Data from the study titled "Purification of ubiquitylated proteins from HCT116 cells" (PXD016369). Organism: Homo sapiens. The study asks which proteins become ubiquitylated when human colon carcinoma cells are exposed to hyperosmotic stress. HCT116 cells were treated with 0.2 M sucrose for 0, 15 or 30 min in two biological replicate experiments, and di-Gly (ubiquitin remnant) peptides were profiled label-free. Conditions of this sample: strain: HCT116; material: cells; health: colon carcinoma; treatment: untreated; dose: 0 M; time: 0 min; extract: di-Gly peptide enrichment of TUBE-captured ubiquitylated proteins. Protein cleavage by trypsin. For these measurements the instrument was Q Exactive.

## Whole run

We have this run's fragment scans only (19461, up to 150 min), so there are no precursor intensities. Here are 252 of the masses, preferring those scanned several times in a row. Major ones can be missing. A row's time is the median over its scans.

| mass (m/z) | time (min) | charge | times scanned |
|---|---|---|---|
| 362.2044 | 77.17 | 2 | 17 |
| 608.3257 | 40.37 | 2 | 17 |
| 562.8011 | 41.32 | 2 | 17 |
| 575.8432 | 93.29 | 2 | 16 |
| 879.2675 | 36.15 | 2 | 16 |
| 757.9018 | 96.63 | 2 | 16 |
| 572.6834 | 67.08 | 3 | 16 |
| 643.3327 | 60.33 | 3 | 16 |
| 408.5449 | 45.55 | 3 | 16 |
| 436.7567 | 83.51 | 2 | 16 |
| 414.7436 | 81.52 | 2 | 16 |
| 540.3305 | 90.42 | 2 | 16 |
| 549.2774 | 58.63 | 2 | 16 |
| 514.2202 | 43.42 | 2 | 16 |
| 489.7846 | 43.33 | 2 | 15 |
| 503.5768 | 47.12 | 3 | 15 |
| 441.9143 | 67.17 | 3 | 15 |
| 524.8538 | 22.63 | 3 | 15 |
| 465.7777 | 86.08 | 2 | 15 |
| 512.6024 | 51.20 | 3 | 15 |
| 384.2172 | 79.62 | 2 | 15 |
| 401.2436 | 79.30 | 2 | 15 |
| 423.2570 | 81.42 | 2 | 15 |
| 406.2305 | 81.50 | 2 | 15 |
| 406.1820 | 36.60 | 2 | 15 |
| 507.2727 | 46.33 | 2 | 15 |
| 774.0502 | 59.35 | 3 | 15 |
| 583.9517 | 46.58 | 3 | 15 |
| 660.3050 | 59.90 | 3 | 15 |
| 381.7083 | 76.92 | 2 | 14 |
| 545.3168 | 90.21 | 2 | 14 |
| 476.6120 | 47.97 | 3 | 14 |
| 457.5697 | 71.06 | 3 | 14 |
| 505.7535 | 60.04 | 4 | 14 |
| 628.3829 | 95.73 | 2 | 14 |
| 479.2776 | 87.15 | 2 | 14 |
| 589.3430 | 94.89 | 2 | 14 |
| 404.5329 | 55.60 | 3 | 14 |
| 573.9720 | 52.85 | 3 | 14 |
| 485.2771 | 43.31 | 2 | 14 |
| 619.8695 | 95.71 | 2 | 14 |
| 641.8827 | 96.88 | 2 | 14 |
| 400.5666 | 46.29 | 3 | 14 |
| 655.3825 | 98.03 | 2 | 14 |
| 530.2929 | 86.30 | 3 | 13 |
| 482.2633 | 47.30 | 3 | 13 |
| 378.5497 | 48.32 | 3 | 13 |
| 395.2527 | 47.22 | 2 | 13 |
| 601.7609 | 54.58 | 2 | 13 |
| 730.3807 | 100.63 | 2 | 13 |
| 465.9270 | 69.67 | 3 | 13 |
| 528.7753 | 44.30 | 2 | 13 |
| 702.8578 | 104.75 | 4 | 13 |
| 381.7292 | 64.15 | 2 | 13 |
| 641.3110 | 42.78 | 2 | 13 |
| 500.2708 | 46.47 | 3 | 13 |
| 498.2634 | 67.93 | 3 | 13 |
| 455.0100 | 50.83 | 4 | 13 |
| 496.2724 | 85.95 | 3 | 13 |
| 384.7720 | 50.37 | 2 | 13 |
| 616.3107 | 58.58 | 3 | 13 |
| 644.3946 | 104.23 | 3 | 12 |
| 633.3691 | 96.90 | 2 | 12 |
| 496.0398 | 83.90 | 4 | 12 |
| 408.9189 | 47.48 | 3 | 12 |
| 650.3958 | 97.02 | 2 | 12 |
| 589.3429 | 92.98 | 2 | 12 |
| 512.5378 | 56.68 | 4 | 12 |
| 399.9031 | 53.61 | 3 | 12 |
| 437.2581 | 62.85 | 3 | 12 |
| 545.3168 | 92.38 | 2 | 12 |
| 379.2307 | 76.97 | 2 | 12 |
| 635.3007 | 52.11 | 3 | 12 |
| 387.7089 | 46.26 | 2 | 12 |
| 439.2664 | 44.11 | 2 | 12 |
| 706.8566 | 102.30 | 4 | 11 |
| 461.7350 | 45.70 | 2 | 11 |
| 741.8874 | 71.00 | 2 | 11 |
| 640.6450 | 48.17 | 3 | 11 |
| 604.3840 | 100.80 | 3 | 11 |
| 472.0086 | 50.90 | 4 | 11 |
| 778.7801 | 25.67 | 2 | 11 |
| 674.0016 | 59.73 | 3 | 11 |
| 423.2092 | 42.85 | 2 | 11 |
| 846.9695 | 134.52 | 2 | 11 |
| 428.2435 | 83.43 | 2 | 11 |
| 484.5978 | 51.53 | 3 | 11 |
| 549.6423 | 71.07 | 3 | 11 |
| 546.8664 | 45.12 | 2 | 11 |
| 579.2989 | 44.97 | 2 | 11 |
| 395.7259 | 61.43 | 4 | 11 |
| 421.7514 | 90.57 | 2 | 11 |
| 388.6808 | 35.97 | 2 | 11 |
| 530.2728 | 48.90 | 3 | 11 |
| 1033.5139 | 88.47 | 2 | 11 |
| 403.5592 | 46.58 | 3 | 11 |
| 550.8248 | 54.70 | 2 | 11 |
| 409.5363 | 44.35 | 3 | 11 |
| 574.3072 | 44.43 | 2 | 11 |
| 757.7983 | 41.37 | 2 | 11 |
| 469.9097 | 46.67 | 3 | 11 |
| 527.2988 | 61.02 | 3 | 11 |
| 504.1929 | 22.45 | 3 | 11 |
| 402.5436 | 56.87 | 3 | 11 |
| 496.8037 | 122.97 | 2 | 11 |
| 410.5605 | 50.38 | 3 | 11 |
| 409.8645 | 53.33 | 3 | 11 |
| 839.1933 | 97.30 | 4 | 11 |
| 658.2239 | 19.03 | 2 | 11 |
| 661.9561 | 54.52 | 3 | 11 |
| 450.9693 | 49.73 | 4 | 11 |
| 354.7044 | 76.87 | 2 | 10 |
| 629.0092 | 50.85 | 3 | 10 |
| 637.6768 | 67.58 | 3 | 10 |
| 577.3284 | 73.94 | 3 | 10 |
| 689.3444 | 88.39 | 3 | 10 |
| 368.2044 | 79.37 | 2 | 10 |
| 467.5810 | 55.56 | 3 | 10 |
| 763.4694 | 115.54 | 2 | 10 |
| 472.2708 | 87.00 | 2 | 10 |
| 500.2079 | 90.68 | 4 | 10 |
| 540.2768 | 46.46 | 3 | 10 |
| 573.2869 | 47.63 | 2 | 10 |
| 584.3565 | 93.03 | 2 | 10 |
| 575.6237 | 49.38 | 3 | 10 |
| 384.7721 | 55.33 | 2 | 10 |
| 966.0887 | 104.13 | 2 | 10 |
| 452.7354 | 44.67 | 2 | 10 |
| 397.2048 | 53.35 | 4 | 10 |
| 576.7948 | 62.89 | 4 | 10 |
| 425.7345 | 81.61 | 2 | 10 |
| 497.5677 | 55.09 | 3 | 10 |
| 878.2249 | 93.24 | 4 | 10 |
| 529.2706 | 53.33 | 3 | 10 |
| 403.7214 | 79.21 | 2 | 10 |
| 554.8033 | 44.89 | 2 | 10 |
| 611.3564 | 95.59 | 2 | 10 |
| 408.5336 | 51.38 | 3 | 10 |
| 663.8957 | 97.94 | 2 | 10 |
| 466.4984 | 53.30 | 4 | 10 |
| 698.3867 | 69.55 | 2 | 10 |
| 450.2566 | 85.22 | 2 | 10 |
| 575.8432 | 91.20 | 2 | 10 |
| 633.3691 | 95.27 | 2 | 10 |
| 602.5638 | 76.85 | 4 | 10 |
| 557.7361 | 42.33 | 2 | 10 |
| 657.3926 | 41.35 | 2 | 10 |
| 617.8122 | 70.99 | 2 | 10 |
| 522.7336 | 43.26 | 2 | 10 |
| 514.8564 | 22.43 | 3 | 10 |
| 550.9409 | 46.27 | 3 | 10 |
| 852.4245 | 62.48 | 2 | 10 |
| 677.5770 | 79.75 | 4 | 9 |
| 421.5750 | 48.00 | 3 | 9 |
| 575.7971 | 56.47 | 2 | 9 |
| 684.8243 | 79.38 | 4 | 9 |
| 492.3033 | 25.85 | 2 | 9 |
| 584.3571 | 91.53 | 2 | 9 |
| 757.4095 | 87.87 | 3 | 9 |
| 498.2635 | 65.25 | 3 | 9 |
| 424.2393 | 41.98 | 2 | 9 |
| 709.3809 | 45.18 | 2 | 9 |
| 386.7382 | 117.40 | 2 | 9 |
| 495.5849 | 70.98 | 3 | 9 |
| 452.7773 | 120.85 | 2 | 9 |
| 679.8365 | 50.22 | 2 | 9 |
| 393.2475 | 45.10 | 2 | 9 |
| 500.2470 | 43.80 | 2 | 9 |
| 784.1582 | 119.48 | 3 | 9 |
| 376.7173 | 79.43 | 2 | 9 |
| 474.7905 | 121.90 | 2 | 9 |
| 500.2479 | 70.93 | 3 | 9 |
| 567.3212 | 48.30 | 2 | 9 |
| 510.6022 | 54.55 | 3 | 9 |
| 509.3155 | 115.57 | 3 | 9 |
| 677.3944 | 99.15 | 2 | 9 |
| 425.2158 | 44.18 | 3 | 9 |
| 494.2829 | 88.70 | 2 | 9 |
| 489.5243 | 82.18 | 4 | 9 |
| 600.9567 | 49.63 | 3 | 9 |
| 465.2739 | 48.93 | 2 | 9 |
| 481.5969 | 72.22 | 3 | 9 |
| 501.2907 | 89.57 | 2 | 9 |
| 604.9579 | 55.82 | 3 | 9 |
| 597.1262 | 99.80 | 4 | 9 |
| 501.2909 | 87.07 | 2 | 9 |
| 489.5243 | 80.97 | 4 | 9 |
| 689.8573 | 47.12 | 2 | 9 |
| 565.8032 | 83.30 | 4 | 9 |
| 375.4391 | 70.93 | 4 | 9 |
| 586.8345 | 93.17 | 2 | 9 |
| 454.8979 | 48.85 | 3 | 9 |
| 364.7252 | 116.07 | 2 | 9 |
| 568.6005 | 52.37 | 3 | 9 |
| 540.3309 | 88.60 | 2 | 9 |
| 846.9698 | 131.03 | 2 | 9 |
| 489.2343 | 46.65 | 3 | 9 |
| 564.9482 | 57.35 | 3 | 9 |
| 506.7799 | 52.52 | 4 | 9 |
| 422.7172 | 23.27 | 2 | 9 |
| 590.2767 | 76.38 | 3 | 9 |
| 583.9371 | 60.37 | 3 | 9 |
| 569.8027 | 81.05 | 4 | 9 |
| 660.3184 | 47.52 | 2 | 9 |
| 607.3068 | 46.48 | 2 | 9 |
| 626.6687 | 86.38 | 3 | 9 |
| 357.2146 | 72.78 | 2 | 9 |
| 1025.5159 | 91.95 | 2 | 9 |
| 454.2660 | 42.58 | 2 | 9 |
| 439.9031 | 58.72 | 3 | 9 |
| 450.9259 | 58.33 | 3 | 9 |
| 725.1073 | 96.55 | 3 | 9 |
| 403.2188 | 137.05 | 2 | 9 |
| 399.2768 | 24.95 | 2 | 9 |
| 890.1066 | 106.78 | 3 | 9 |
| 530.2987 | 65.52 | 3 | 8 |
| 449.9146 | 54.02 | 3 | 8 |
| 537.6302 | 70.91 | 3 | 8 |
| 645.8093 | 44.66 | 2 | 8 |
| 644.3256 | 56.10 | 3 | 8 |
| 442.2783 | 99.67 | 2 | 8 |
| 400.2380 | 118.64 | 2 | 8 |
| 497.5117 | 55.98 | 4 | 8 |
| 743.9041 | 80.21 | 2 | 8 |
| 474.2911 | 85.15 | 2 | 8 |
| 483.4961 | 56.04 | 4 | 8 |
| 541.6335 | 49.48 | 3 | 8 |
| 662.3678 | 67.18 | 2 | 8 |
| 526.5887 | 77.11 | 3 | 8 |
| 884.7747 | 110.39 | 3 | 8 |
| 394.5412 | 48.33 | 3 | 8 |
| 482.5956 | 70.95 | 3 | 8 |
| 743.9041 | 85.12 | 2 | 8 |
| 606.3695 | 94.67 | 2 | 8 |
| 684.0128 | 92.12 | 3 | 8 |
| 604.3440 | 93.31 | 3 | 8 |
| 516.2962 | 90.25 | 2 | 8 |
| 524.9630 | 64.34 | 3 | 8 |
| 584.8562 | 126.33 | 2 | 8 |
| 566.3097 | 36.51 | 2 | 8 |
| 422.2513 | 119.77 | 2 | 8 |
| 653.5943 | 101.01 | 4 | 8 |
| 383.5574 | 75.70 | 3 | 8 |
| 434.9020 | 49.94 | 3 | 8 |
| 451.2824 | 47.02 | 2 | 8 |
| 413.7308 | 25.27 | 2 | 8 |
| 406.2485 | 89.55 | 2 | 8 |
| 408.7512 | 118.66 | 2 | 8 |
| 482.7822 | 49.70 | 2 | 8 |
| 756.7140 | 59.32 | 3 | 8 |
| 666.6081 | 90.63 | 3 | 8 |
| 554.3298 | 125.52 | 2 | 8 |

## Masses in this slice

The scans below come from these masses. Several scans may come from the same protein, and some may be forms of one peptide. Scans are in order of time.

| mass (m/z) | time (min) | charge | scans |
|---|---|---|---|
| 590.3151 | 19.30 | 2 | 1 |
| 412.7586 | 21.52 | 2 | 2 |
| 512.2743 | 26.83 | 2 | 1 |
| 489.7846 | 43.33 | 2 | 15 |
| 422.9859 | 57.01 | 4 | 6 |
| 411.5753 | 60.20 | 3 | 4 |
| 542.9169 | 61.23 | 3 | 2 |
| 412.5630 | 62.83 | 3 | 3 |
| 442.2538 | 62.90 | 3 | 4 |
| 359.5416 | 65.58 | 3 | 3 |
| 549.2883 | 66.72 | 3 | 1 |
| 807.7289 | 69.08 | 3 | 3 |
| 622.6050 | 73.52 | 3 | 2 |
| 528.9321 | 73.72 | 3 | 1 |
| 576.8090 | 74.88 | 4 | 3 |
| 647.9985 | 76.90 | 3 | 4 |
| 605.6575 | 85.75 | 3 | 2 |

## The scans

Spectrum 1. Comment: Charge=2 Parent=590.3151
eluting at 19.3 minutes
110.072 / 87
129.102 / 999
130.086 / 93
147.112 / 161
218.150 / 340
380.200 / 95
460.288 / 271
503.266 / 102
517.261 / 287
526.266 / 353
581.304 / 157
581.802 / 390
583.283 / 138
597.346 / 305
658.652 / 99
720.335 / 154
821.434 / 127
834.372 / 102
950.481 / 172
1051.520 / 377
Explained peaks:
| m/z | ion |
|---|---|
| 147.11 | y1 +K |
| 218.15 | y2 +A |
| 460.29 | y3 +K[GG] |
| 597.35 | y4 +H |
| 821.43 | y6 +SH |
| 950.48 | y7 +E |
| 1051.52 | y8 +T |
| 526.27 | y8(2+) |
| 583.28 | b5 |
| 720.34 | b6 +H |
| 517.26 | b8(2+) +K[GG]A |
| 129.10 | y1-H2O |
| 130.09 | y1-NH3 |
| 581.30 | precursor-H2O(2+) |
| 581.80 | precursor-NH3(2+) |
| 110.07 | imm. H |
First choice: KTESHHK[GG]AK
Match confidence: near certain

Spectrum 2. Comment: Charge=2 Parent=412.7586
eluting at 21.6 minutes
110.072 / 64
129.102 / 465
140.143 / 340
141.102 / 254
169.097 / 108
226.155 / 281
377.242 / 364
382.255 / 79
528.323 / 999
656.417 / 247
Explained peaks:
| m/z | ion |
|---|---|
| 528.32 | y4 |
| 226.16 | b2 +KP |
First choice: KPAPQKR
Match confidence: very likely

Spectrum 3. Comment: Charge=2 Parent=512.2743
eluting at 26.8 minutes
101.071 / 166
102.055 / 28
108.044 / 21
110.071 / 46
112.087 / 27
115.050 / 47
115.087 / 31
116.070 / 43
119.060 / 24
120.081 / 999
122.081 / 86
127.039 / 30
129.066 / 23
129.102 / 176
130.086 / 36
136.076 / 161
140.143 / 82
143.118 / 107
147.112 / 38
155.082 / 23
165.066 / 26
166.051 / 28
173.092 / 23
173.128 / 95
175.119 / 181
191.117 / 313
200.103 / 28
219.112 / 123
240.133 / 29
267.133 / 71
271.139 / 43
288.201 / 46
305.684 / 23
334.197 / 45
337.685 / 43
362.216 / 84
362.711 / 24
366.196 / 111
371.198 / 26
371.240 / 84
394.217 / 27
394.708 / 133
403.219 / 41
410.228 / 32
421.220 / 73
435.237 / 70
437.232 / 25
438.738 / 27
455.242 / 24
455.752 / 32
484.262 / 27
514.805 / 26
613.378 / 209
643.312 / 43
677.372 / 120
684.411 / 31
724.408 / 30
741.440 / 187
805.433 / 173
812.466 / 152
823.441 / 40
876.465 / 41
Explained peaks:
| m/z | ion |
|---|---|
| 175.12 | y1 +R |
| 288.20 | y2 +L |
| 435.24 | y3 +M[Oxidation] |
| 677.37 | y4 +K[GG] |
| 805.43 | y5 +Q |
| 403.22 | y5(2+) |
| 876.47 | y6 +A |
| 438.74 | y6(2+) |
| 219.11 | b2 +FA |
| 371.24 | y3-CH4SO |
| 613.38 | y4-CH4SO |
| 394.71 | y5-NH3(2+) |
| 812.47 | y6-CH4SO |
| 191.12 | a2 |
| 200.10 | int(AQ) |
| 101.07 | imm. Q |
| 112.09 | imm. R-NH3 |
| 120.08 | imm. F |
First choice: FAQK[GG]M[Oxidation]LR
Match confidence: near certain

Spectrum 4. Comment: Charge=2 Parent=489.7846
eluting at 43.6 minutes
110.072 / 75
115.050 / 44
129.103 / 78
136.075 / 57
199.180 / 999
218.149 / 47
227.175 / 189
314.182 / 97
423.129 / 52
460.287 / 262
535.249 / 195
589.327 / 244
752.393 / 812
Explained peaks:
| m/z | ion |
|---|---|
| 218.15 | y2 +AK |
| 460.29 | y3 +K[GG] |
| 589.33 | y4 +E |
| 752.39 | y5 +Y |
| 227.18 | b2 +LI |
| 129.10 | y1-H2O |
| 199.18 | a2 |
| 314.18 | int(K[GG]A) |
| 535.25 | int(YEK[GG]) |
| 136.08 | imm. Y |
First choice: LIYEK[GG]AK
Match confidence: near certain

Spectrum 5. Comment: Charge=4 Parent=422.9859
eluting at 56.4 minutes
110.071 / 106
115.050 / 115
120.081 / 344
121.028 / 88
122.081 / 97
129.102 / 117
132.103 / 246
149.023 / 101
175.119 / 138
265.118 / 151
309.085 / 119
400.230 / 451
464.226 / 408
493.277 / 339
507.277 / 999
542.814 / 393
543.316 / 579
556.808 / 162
Explained peaks:
| m/z | ion |
|---|---|
| 175.12 | y1 +R |
| 464.23 | y4 +AAM[Oxidation] |
| 507.28 | b8(2+) |
| 556.81 | b9(2+) +V |
| 400.23 | y4-CH4SO |
First choice: RKREELSNVLAAM[Oxidation]R
Match confidence: very likely

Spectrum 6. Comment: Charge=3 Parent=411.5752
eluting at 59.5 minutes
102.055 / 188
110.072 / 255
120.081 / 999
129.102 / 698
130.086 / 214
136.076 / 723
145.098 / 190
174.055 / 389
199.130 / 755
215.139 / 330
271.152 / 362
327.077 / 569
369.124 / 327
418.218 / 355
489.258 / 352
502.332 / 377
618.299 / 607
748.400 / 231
Explained peaks:
| m/z | ion |
|---|---|
| 502.33 | y3 +K[GG]IK |
| 271.15 | b2 +RN |
| 418.22 | b3 +F |
| 489.26 | b4 +A |
| 618.30 | b5 +E |
| 129.10 | y1-H2O |
| 130.09 | y1-NH3 |
| 102.06 | imm. E |
| 120.08 | imm. F |
First choice: RNFAELK[GG]IK
Match confidence: very likely

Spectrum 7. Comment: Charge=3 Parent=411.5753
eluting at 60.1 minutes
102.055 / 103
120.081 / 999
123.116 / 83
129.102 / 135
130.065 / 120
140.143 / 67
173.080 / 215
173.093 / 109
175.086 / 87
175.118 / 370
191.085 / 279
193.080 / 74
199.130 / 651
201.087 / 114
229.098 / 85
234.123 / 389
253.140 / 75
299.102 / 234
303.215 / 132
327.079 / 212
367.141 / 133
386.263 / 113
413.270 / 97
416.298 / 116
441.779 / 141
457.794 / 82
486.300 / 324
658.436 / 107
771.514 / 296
Explained peaks:
| m/z | ion |
|---|---|
| 175.12 | y1 +R |
| 303.22 | y2 +K |
| 416.30 | y3 +I |
| 658.44 | y4 +K[GG] |
| 771.51 | y5 +L |
| 386.26 | y5(2+) |
| 486.30 | y7(2+) +AE |
| 441.78 | y6-H2O(2+) |
| 234.12 | a2 |
| 173.09 | int(AE-CO) |
| 201.09 | int(AE) |
| 102.06 | imm. E |
| 120.08 | imm. F |
First choice: NFAELK[GG]IKR
Match confidence: near certain

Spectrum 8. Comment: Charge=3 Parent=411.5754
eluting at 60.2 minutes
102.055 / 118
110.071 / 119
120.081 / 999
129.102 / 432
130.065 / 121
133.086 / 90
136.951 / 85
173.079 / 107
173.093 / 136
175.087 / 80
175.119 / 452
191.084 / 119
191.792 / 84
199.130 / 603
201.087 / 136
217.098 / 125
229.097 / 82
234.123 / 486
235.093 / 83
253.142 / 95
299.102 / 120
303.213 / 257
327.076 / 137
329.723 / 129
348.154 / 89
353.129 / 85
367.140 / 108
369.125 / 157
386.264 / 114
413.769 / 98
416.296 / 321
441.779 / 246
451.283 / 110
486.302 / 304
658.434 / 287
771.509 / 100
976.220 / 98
The same precursor as scan 7 and at about the same time. Shared peaks include scan 7's y1, y2, y3, y4, y5(2+) and y7(2+).
Explained peaks:
| m/z | ion |
|---|---|
| 175.12 | y1 +R |
| 303.21 | y2 +K |
| 416.30 | y3 +I |
| 658.43 | y4 +K[GG] |
| 329.72 | y4(2+) |
| 386.26 | y5(2+) +L |
| 486.30 | y7(2+) +AE |
| 441.78 | y6-H2O(2+) |
| 234.12 | a2 |
| 173.09 | int(AE-CO) |
| 201.09 | int(AE) |
| 348.15 | int(FAE) |
| 102.06 | imm. E |
| 120.08 | imm. F |
First choice: NFAELK[GG]IKR
Match confidence: near certain

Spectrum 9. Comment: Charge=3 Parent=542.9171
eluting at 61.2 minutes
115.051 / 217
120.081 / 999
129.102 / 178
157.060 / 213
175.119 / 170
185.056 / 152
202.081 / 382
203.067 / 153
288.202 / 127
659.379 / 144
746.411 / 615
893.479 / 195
Explained peaks:
| m/z | ion |
|---|---|
| 175.12 | y1 +R |
| 288.20 | y2 +L |
| 659.38 | y4 +EK[GG] |
| 746.41 | y5 +S |
| 893.48 | y6 +F |
| 202.08 | b2 +SN |
| 185.06 | b2-NH3 |
| 203.07 | int(SD) |
| 120.08 | imm. F |
First choice: SNSDESNFSEK[GG]LR
Match confidence: near certain

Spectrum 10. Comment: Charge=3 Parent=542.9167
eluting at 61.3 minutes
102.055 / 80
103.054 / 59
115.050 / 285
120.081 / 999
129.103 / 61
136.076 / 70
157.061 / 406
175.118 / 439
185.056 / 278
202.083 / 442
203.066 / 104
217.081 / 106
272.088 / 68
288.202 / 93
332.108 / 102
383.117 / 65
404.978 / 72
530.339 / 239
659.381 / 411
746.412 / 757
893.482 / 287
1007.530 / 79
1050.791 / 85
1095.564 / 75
The same precursor as scan 9 and at about the same time. The peaks in common include scan 9's b2, y1, y2, y4, y5 and y6.
Explained peaks:
| m/z | ion |
|---|---|
| 175.12 | y1 +R |
| 288.20 | y2 +L |
| 530.34 | y3 +K[GG] |
| 659.38 | y4 +E |
| 746.41 | y5 +S |
| 893.48 | y6 +F |
| 1007.53 | y7 +N |
| 202.08 | b2 +SN |
| 185.06 | b2-NH3 |
| 272.09 | b3-NH3 |
| 203.07 | int(SD) |
| 217.08 | int(ES) |
| 332.11 | int(SDE) |
| 102.06 | imm. E |
| 120.08 | imm. F |
First choice: SNSDESNFSEK[GG]LR
Match confidence: near certain

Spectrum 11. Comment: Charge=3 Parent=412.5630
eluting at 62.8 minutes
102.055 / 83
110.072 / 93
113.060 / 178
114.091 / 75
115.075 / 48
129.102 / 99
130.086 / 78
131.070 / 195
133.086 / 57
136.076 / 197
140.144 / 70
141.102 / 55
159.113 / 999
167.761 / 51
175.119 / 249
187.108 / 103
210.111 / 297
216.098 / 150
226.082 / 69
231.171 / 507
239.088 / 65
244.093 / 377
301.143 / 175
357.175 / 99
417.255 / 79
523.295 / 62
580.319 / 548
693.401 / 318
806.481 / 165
Explained peaks:
| m/z | ion |
|---|---|
| 175.12 | y1 +R |
| 417.26 | y2 +K[GG] |
| 580.32 | y3 +Y |
| 693.40 | y4 +I |
| 806.48 | y5 +L |
| 187.11 | b2 +SV |
| 159.11 | a2 |
| 216.10 | int(NE-CO) |
| 226.08 | int(NE-H2O) |
| 244.09 | int(NE) |
| 357.18 | int(NEL) |
| 102.06 | imm. E |
| 136.08 | imm. Y |
First choice: SVNELIYK[GG]R
Match confidence: near certain

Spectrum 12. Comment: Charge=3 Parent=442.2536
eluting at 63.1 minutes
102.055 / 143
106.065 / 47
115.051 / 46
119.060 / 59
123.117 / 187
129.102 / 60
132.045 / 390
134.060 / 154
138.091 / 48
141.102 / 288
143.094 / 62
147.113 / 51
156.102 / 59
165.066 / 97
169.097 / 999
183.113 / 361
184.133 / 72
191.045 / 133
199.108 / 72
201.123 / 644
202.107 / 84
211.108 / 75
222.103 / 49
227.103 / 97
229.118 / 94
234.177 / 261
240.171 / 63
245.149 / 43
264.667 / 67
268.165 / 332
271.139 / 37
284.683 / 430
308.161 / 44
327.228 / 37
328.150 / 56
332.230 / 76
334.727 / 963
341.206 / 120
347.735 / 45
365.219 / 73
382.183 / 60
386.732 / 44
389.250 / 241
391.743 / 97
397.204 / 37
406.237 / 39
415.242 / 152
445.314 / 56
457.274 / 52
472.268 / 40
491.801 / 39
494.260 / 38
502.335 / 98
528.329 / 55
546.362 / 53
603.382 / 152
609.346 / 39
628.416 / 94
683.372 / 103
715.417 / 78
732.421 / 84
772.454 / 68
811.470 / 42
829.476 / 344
Explained peaks:
| m/z | ion |
|---|---|
| 147.11 | y1 +K |
| 389.25 | y2 +K[GG] |
| 502.34 | y3 +L |
| 603.38 | y4 +T |
| 732.42 | y5 +E |
| 829.48 | y6 +P |
| 415.24 | y6(2+) |
| 229.12 | b2 +EV |
| 397.20 | b4 +PA |
| 129.10 | y1-H2O |
| 811.47 | y6-H2O |
| 406.24 | y6-H2O(2+) |
| 211.11 | b2-H2O |
| 308.16 | b3-H2O |
| 102.06 | a1 |
| 201.12 | a2 |
| 268.17 | int(VPA) |
| 328.15 | int(PET) |
| 365.22 | int(PAVP) |
| 457.27 | int(TLK[GG]) |
| 494.26 | int(PAVPE) |
| 683.37 | int(PETLK[GG]) |
First choice: EVPAVPETLK[GG]K
Match confidence: near certain

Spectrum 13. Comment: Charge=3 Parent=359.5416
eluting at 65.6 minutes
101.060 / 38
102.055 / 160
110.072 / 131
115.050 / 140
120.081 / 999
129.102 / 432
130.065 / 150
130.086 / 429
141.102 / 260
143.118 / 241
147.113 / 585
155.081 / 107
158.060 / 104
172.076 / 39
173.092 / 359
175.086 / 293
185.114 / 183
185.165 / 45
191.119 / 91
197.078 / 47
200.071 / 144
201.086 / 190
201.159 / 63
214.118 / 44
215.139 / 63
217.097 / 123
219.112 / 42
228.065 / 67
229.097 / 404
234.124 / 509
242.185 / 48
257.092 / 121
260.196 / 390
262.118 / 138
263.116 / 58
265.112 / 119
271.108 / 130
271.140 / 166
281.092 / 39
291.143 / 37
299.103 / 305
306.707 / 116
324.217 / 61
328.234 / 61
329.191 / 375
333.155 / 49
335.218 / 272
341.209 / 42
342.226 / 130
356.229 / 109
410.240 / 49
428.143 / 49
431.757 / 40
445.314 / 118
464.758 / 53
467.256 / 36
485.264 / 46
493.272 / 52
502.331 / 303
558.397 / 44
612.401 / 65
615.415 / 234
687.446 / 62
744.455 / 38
Compared with scan 6, the neutral mass is about 156.10 Da lighter. Shared peaks include scan 6's y3. Moved by the same mass: that scan's b3 to 262.12 (b2 here), b4 to 333.16 (b3 here).
Explained peaks:
| m/z | ion |
|---|---|
| 147.11 | y1 +K |
| 260.20 | y2 +I |
| 502.33 | y3 +K[GG] |
| 615.42 | y4 +L |
| 744.46 | y5 +E |
| 262.12 | b2 +NF |
| 333.16 | b3 +A |
| 129.10 | y1-H2O |
| 130.09 | y1-NH3 |
| 242.19 | y2-H2O |
| 234.12 | a2 |
| 102.06 | imm. E |
| 120.08 | imm. F |
First choice: NFAELK[GG]IK
Match confidence: near certain

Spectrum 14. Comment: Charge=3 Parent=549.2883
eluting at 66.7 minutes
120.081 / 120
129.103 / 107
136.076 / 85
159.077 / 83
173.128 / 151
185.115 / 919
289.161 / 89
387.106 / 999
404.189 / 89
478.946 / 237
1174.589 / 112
Explained peaks:
| m/z | ion |
|---|---|
| 289.16 | y2 +NR |
| 404.19 | y3 +D |
| 1174.59 | y9 |
| 159.08 | b2 +GT |
First choice: GTITVSAQELK[GG]DNR
Match confidence: very likely

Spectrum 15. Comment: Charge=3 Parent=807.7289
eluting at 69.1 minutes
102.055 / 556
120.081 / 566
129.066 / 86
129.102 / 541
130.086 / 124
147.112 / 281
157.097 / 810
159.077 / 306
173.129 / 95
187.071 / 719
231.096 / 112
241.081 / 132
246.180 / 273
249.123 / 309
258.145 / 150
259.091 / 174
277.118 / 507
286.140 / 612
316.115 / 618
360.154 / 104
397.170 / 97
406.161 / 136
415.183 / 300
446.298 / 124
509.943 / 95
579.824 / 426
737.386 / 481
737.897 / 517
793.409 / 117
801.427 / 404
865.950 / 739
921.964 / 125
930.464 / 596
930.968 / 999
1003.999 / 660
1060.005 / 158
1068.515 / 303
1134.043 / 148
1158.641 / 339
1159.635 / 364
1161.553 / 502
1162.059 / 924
Explained peaks:
| m/z | ion |
|---|---|
| 147.11 | y1 +K |
| 246.18 | y2 +V |
| 446.30 | y4 +SL |
| 1158.64 | y9 |
| 579.82 | y9(2+) |
| 737.39 | y12(2+) +TVD |
| 801.43 | y13(2+) +Q |
| 865.95 | y14(2+) +E |
| 930.46 | y15(2+) +E |
| 1004.00 | y16(2+) +F |
| 1068.52 | y17(2+) +E |
| 1161.55 | y19(2+) +GE |
| 157.10 | b2 +VG |
| 286.14 | b3 +E |
| 415.18 | b4 +E |
| 130.09 | y1-NH3 |
| 921.96 | y15-NH3(2+) |
| 1060.01 | y17-NH3(2+) |
| 397.17 | b4-H2O |
| 129.10 | a2 |
| 258.15 | a3 |
| 159.08 | int(GE-CO) |
| 187.07 | int(GE) |
| 231.10 | int(EE-CO) |
| 241.08 | int(EE-H2O) |
| 249.12 | int(EF-CO) |
| 259.09 | int(EE) |
| 277.12 | int(EF) |
| 316.12 | int(GEE) |
| 406.16 | int(EEF) |
| 102.06 | imm. E |
| 120.08 | imm. F |
| 930.97 | y15(2+) iso1 |
| 1159.64 | y9 iso1 |
| 1162.06 | y19(2+) iso1 |
First choice: VGEEFEEQTVDGRPC[Carbamidomethyl]K[GG]SLVK
Match confidence: near certain

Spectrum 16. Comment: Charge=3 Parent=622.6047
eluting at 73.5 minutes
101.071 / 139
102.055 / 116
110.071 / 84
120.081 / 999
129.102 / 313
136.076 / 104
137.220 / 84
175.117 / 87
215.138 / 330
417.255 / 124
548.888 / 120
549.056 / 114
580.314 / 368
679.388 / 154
Explained peaks:
| m/z | ion |
|---|---|
| 175.12 | y1 +R |
| 417.26 | y2 +K[GG] |
| 580.31 | y3 +Y |
| 679.39 | y4 +V |
| 101.07 | a2 |
| 102.06 | imm. E |
| 120.08 | imm. F |
| 136.08 | imm. Y |
First choice: GAFFM[Oxidation]DEDEEVYK[GG]R
Match confidence: very likely

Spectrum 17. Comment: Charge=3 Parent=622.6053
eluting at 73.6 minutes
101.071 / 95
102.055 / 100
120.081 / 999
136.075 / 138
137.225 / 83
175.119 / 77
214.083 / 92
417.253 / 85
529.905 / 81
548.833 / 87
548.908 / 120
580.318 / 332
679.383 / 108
The same precursor as scan 16 and at about the same time. Recurring here: scan 16's y1, y2, y3 and y4.
Explained peaks:
| m/z | ion |
|---|---|
| 175.12 | y1 +R |
| 417.25 | y2 +K[GG] |
| 580.32 | y3 +Y |
| 679.38 | y4 +V |
| 101.07 | a2 |
| 102.06 | imm. E |
| 120.08 | imm. F |
| 136.08 | imm. Y |
First choice: GAFFM[Oxidation]DEDEEVYK[GG]R
Match confidence: very likely

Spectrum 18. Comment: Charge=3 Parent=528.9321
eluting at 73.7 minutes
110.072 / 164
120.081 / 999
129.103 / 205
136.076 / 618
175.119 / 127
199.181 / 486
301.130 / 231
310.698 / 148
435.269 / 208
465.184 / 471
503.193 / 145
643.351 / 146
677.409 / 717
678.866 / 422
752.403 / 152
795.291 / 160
Explained peaks:
| m/z | ion |
|---|---|
| 175.12 | y1 +R |
| 435.27 | y3 +FL |
| 677.41 | y4 +K[GG] |
| 301.13 | b2 +YH |
| 503.19 | b4 +SD |
| 795.29 | b6 +EY |
| 110.07 | imm. H |
| 120.08 | imm. F |
| 136.08 | imm. Y |
First choice: YHSDEYIK[GG]FLR
Match confidence: near certain

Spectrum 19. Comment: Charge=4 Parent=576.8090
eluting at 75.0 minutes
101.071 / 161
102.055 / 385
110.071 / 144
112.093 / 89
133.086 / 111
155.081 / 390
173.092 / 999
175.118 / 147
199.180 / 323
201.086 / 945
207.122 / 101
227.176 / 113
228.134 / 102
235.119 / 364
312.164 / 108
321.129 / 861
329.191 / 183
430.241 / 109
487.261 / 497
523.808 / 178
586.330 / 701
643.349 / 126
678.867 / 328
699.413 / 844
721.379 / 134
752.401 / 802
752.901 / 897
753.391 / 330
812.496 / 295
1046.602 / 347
Explained peaks:
| m/z | ion |
|---|---|
| 175.12 | y1 +R |
| 329.19 | y3 +PG |
| 430.24 | y4 +T |
| 487.26 | y5 +G |
| 586.33 | y6 +V |
| 699.41 | y7 +I |
| 812.50 | y8 +I |
| 1046.60 | y10 +PH |
| 523.81 | y10(2+) |
| 201.09 | b2 +AE |
| 312.16 | y3-NH3 |
| 173.09 | a2 |
| 155.08 | int(PG) |
| 199.18 | int(II-CO) |
| 207.12 | int(PH-CO) |
| 227.18 | int(II) |
| 228.13 | int(VQ) |
| 235.12 | int(PH) |
| 101.07 | imm. Q |
| 102.06 | imm. E |
| 110.07 | imm. H |
First choice: AEVQK[GG]LQM[Oxidation]EAPHIIVGTPGR
Match confidence: very likely

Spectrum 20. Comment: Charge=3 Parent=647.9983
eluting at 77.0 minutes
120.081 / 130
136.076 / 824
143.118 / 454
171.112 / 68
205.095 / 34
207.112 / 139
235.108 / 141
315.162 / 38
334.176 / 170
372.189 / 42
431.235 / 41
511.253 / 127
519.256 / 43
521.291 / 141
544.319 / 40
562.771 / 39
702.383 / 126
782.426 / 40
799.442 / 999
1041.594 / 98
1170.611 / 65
Explained peaks:
| m/z | ion |
|---|---|
| 431.24 | y3 +QQR |
| 544.32 | y4 +I |
| 702.38 | y6 +SA |
| 799.44 | y7 +P |
| 521.29 | y8(2+) +K[GG] |
| 1170.61 | y9 +E |
| 171.11 | b2 +GI |
| 334.18 | b3 +Y |
| 143.12 | a2 |
| 205.10 | int(GF) |
| 207.11 | int(YA-CO) |
| 235.11 | int(YA) |
| 372.19 | int(EK[GG]) |
| 511.25 | int(IYAY) |
| 519.26 | int(FEK[GG]) |
| 120.08 | imm. F |
| 136.08 | imm. Y |
First choice: GIYAYGFEK[GG]PSAIQQR
Match confidence: near certain

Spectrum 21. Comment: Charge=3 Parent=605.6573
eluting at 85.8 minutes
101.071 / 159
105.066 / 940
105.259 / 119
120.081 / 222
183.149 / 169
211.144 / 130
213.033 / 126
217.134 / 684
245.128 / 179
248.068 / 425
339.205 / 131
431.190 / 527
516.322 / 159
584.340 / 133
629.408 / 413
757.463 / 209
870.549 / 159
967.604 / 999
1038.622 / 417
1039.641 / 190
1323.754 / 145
Explained peaks:
| m/z | ion |
|---|---|
| 516.32 | y3 +K[GG]VR |
| 629.41 | y4 +L |
| 757.46 | y5 +Q |
| 870.55 | y6 +L |
| 967.60 | y7 +P |
| 1038.62 | y8 +A |
| 1323.75 | y11 +ADV |
| 248.07 | b2 +SC[Carbamidomethyl] |
| 183.15 | int(PL-CO) |
| 211.14 | int(PL) |
| 217.13 | int(PF-CO) |
| 245.13 | int(PF) |
| 431.19 | int(PFAD) |
| 101.07 | imm. Q |
| 120.08 | imm. F |
First choice: SC[Carbamidomethyl]PFADVAPLQLK[GG]VR
Match confidence: near certain

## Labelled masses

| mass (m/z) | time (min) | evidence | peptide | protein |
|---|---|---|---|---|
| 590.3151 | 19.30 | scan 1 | KTESHHK[GG]AK | H2AC7 (or a close relative) |
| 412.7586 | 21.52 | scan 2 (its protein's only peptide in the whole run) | KPAPQKR | KRI1 (rests on one peptide) |
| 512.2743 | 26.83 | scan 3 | FAQK[GG]M[Oxidation]LR | RPL7 |
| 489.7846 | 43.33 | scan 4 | LIYEK[GG]AK | RPL7 |
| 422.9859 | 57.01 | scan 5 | RKREELSNVLAAM[Oxidation]R | RPL36 |
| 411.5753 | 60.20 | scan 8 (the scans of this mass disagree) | NFAELK[GG]IKR | RPL7 |
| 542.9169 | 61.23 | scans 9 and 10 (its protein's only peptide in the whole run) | SNSDESNFSEK[GG]LR | BCL10 (rests on one peptide) |
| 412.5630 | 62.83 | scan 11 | SVNELIYK[GG]R | RPL7 |
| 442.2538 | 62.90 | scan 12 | EVPAVPETLK[GG]K | RPL7 |
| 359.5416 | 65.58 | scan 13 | NFAELK[GG]IK | RPL7 |
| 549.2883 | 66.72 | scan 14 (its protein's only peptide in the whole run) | GTITVSAQELK[GG]DNR | CPNE1 (rests on one peptide) |
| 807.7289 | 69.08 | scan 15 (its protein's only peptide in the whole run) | VGEEFEEQTVDGRPC[Carbamidomethyl]K[GG]SLVK | CRABP2 (rests on one peptide) |
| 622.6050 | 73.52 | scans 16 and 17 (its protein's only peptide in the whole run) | GAFFM[Oxidation]DEDEEVYK[GG]R | MFAP1 (rests on one peptide) |
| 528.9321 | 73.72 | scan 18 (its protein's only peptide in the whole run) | YHSDEYIK[GG]FLR | HDAC2 (rests on one peptide) |
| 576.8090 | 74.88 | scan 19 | AEVQK[GG]LQM[Oxidation]EAPHIIVGTPGR | EIF4A1 |
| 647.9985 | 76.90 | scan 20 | GIYAYGFEK[GG]PSAIQQR | EIF4A1 (or a close relative) |
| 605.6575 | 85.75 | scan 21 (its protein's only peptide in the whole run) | SC[Carbamidomethyl]PFADVAPLQLK[GG]VR | SIVA1 (rests on one peptide) |

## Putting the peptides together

- Scans 3, 4, 6, 7, 8, 11, 12 and 13: 7 peptides of Large ribosomal subunit protein uL30 (RPL7, P18124). These scans cover residues 10-20, 23-32, 37-43, 49-55 and 149-157 of its 248 residues.
- Scans 19 and 20: 2 peptides of Eukaryotic initiation factor 4A-I (EIF4A1, P60842). These scans cover residues 46-61 and 142-161 of its 406 residues. 1 of the peptides could also come from a close relative.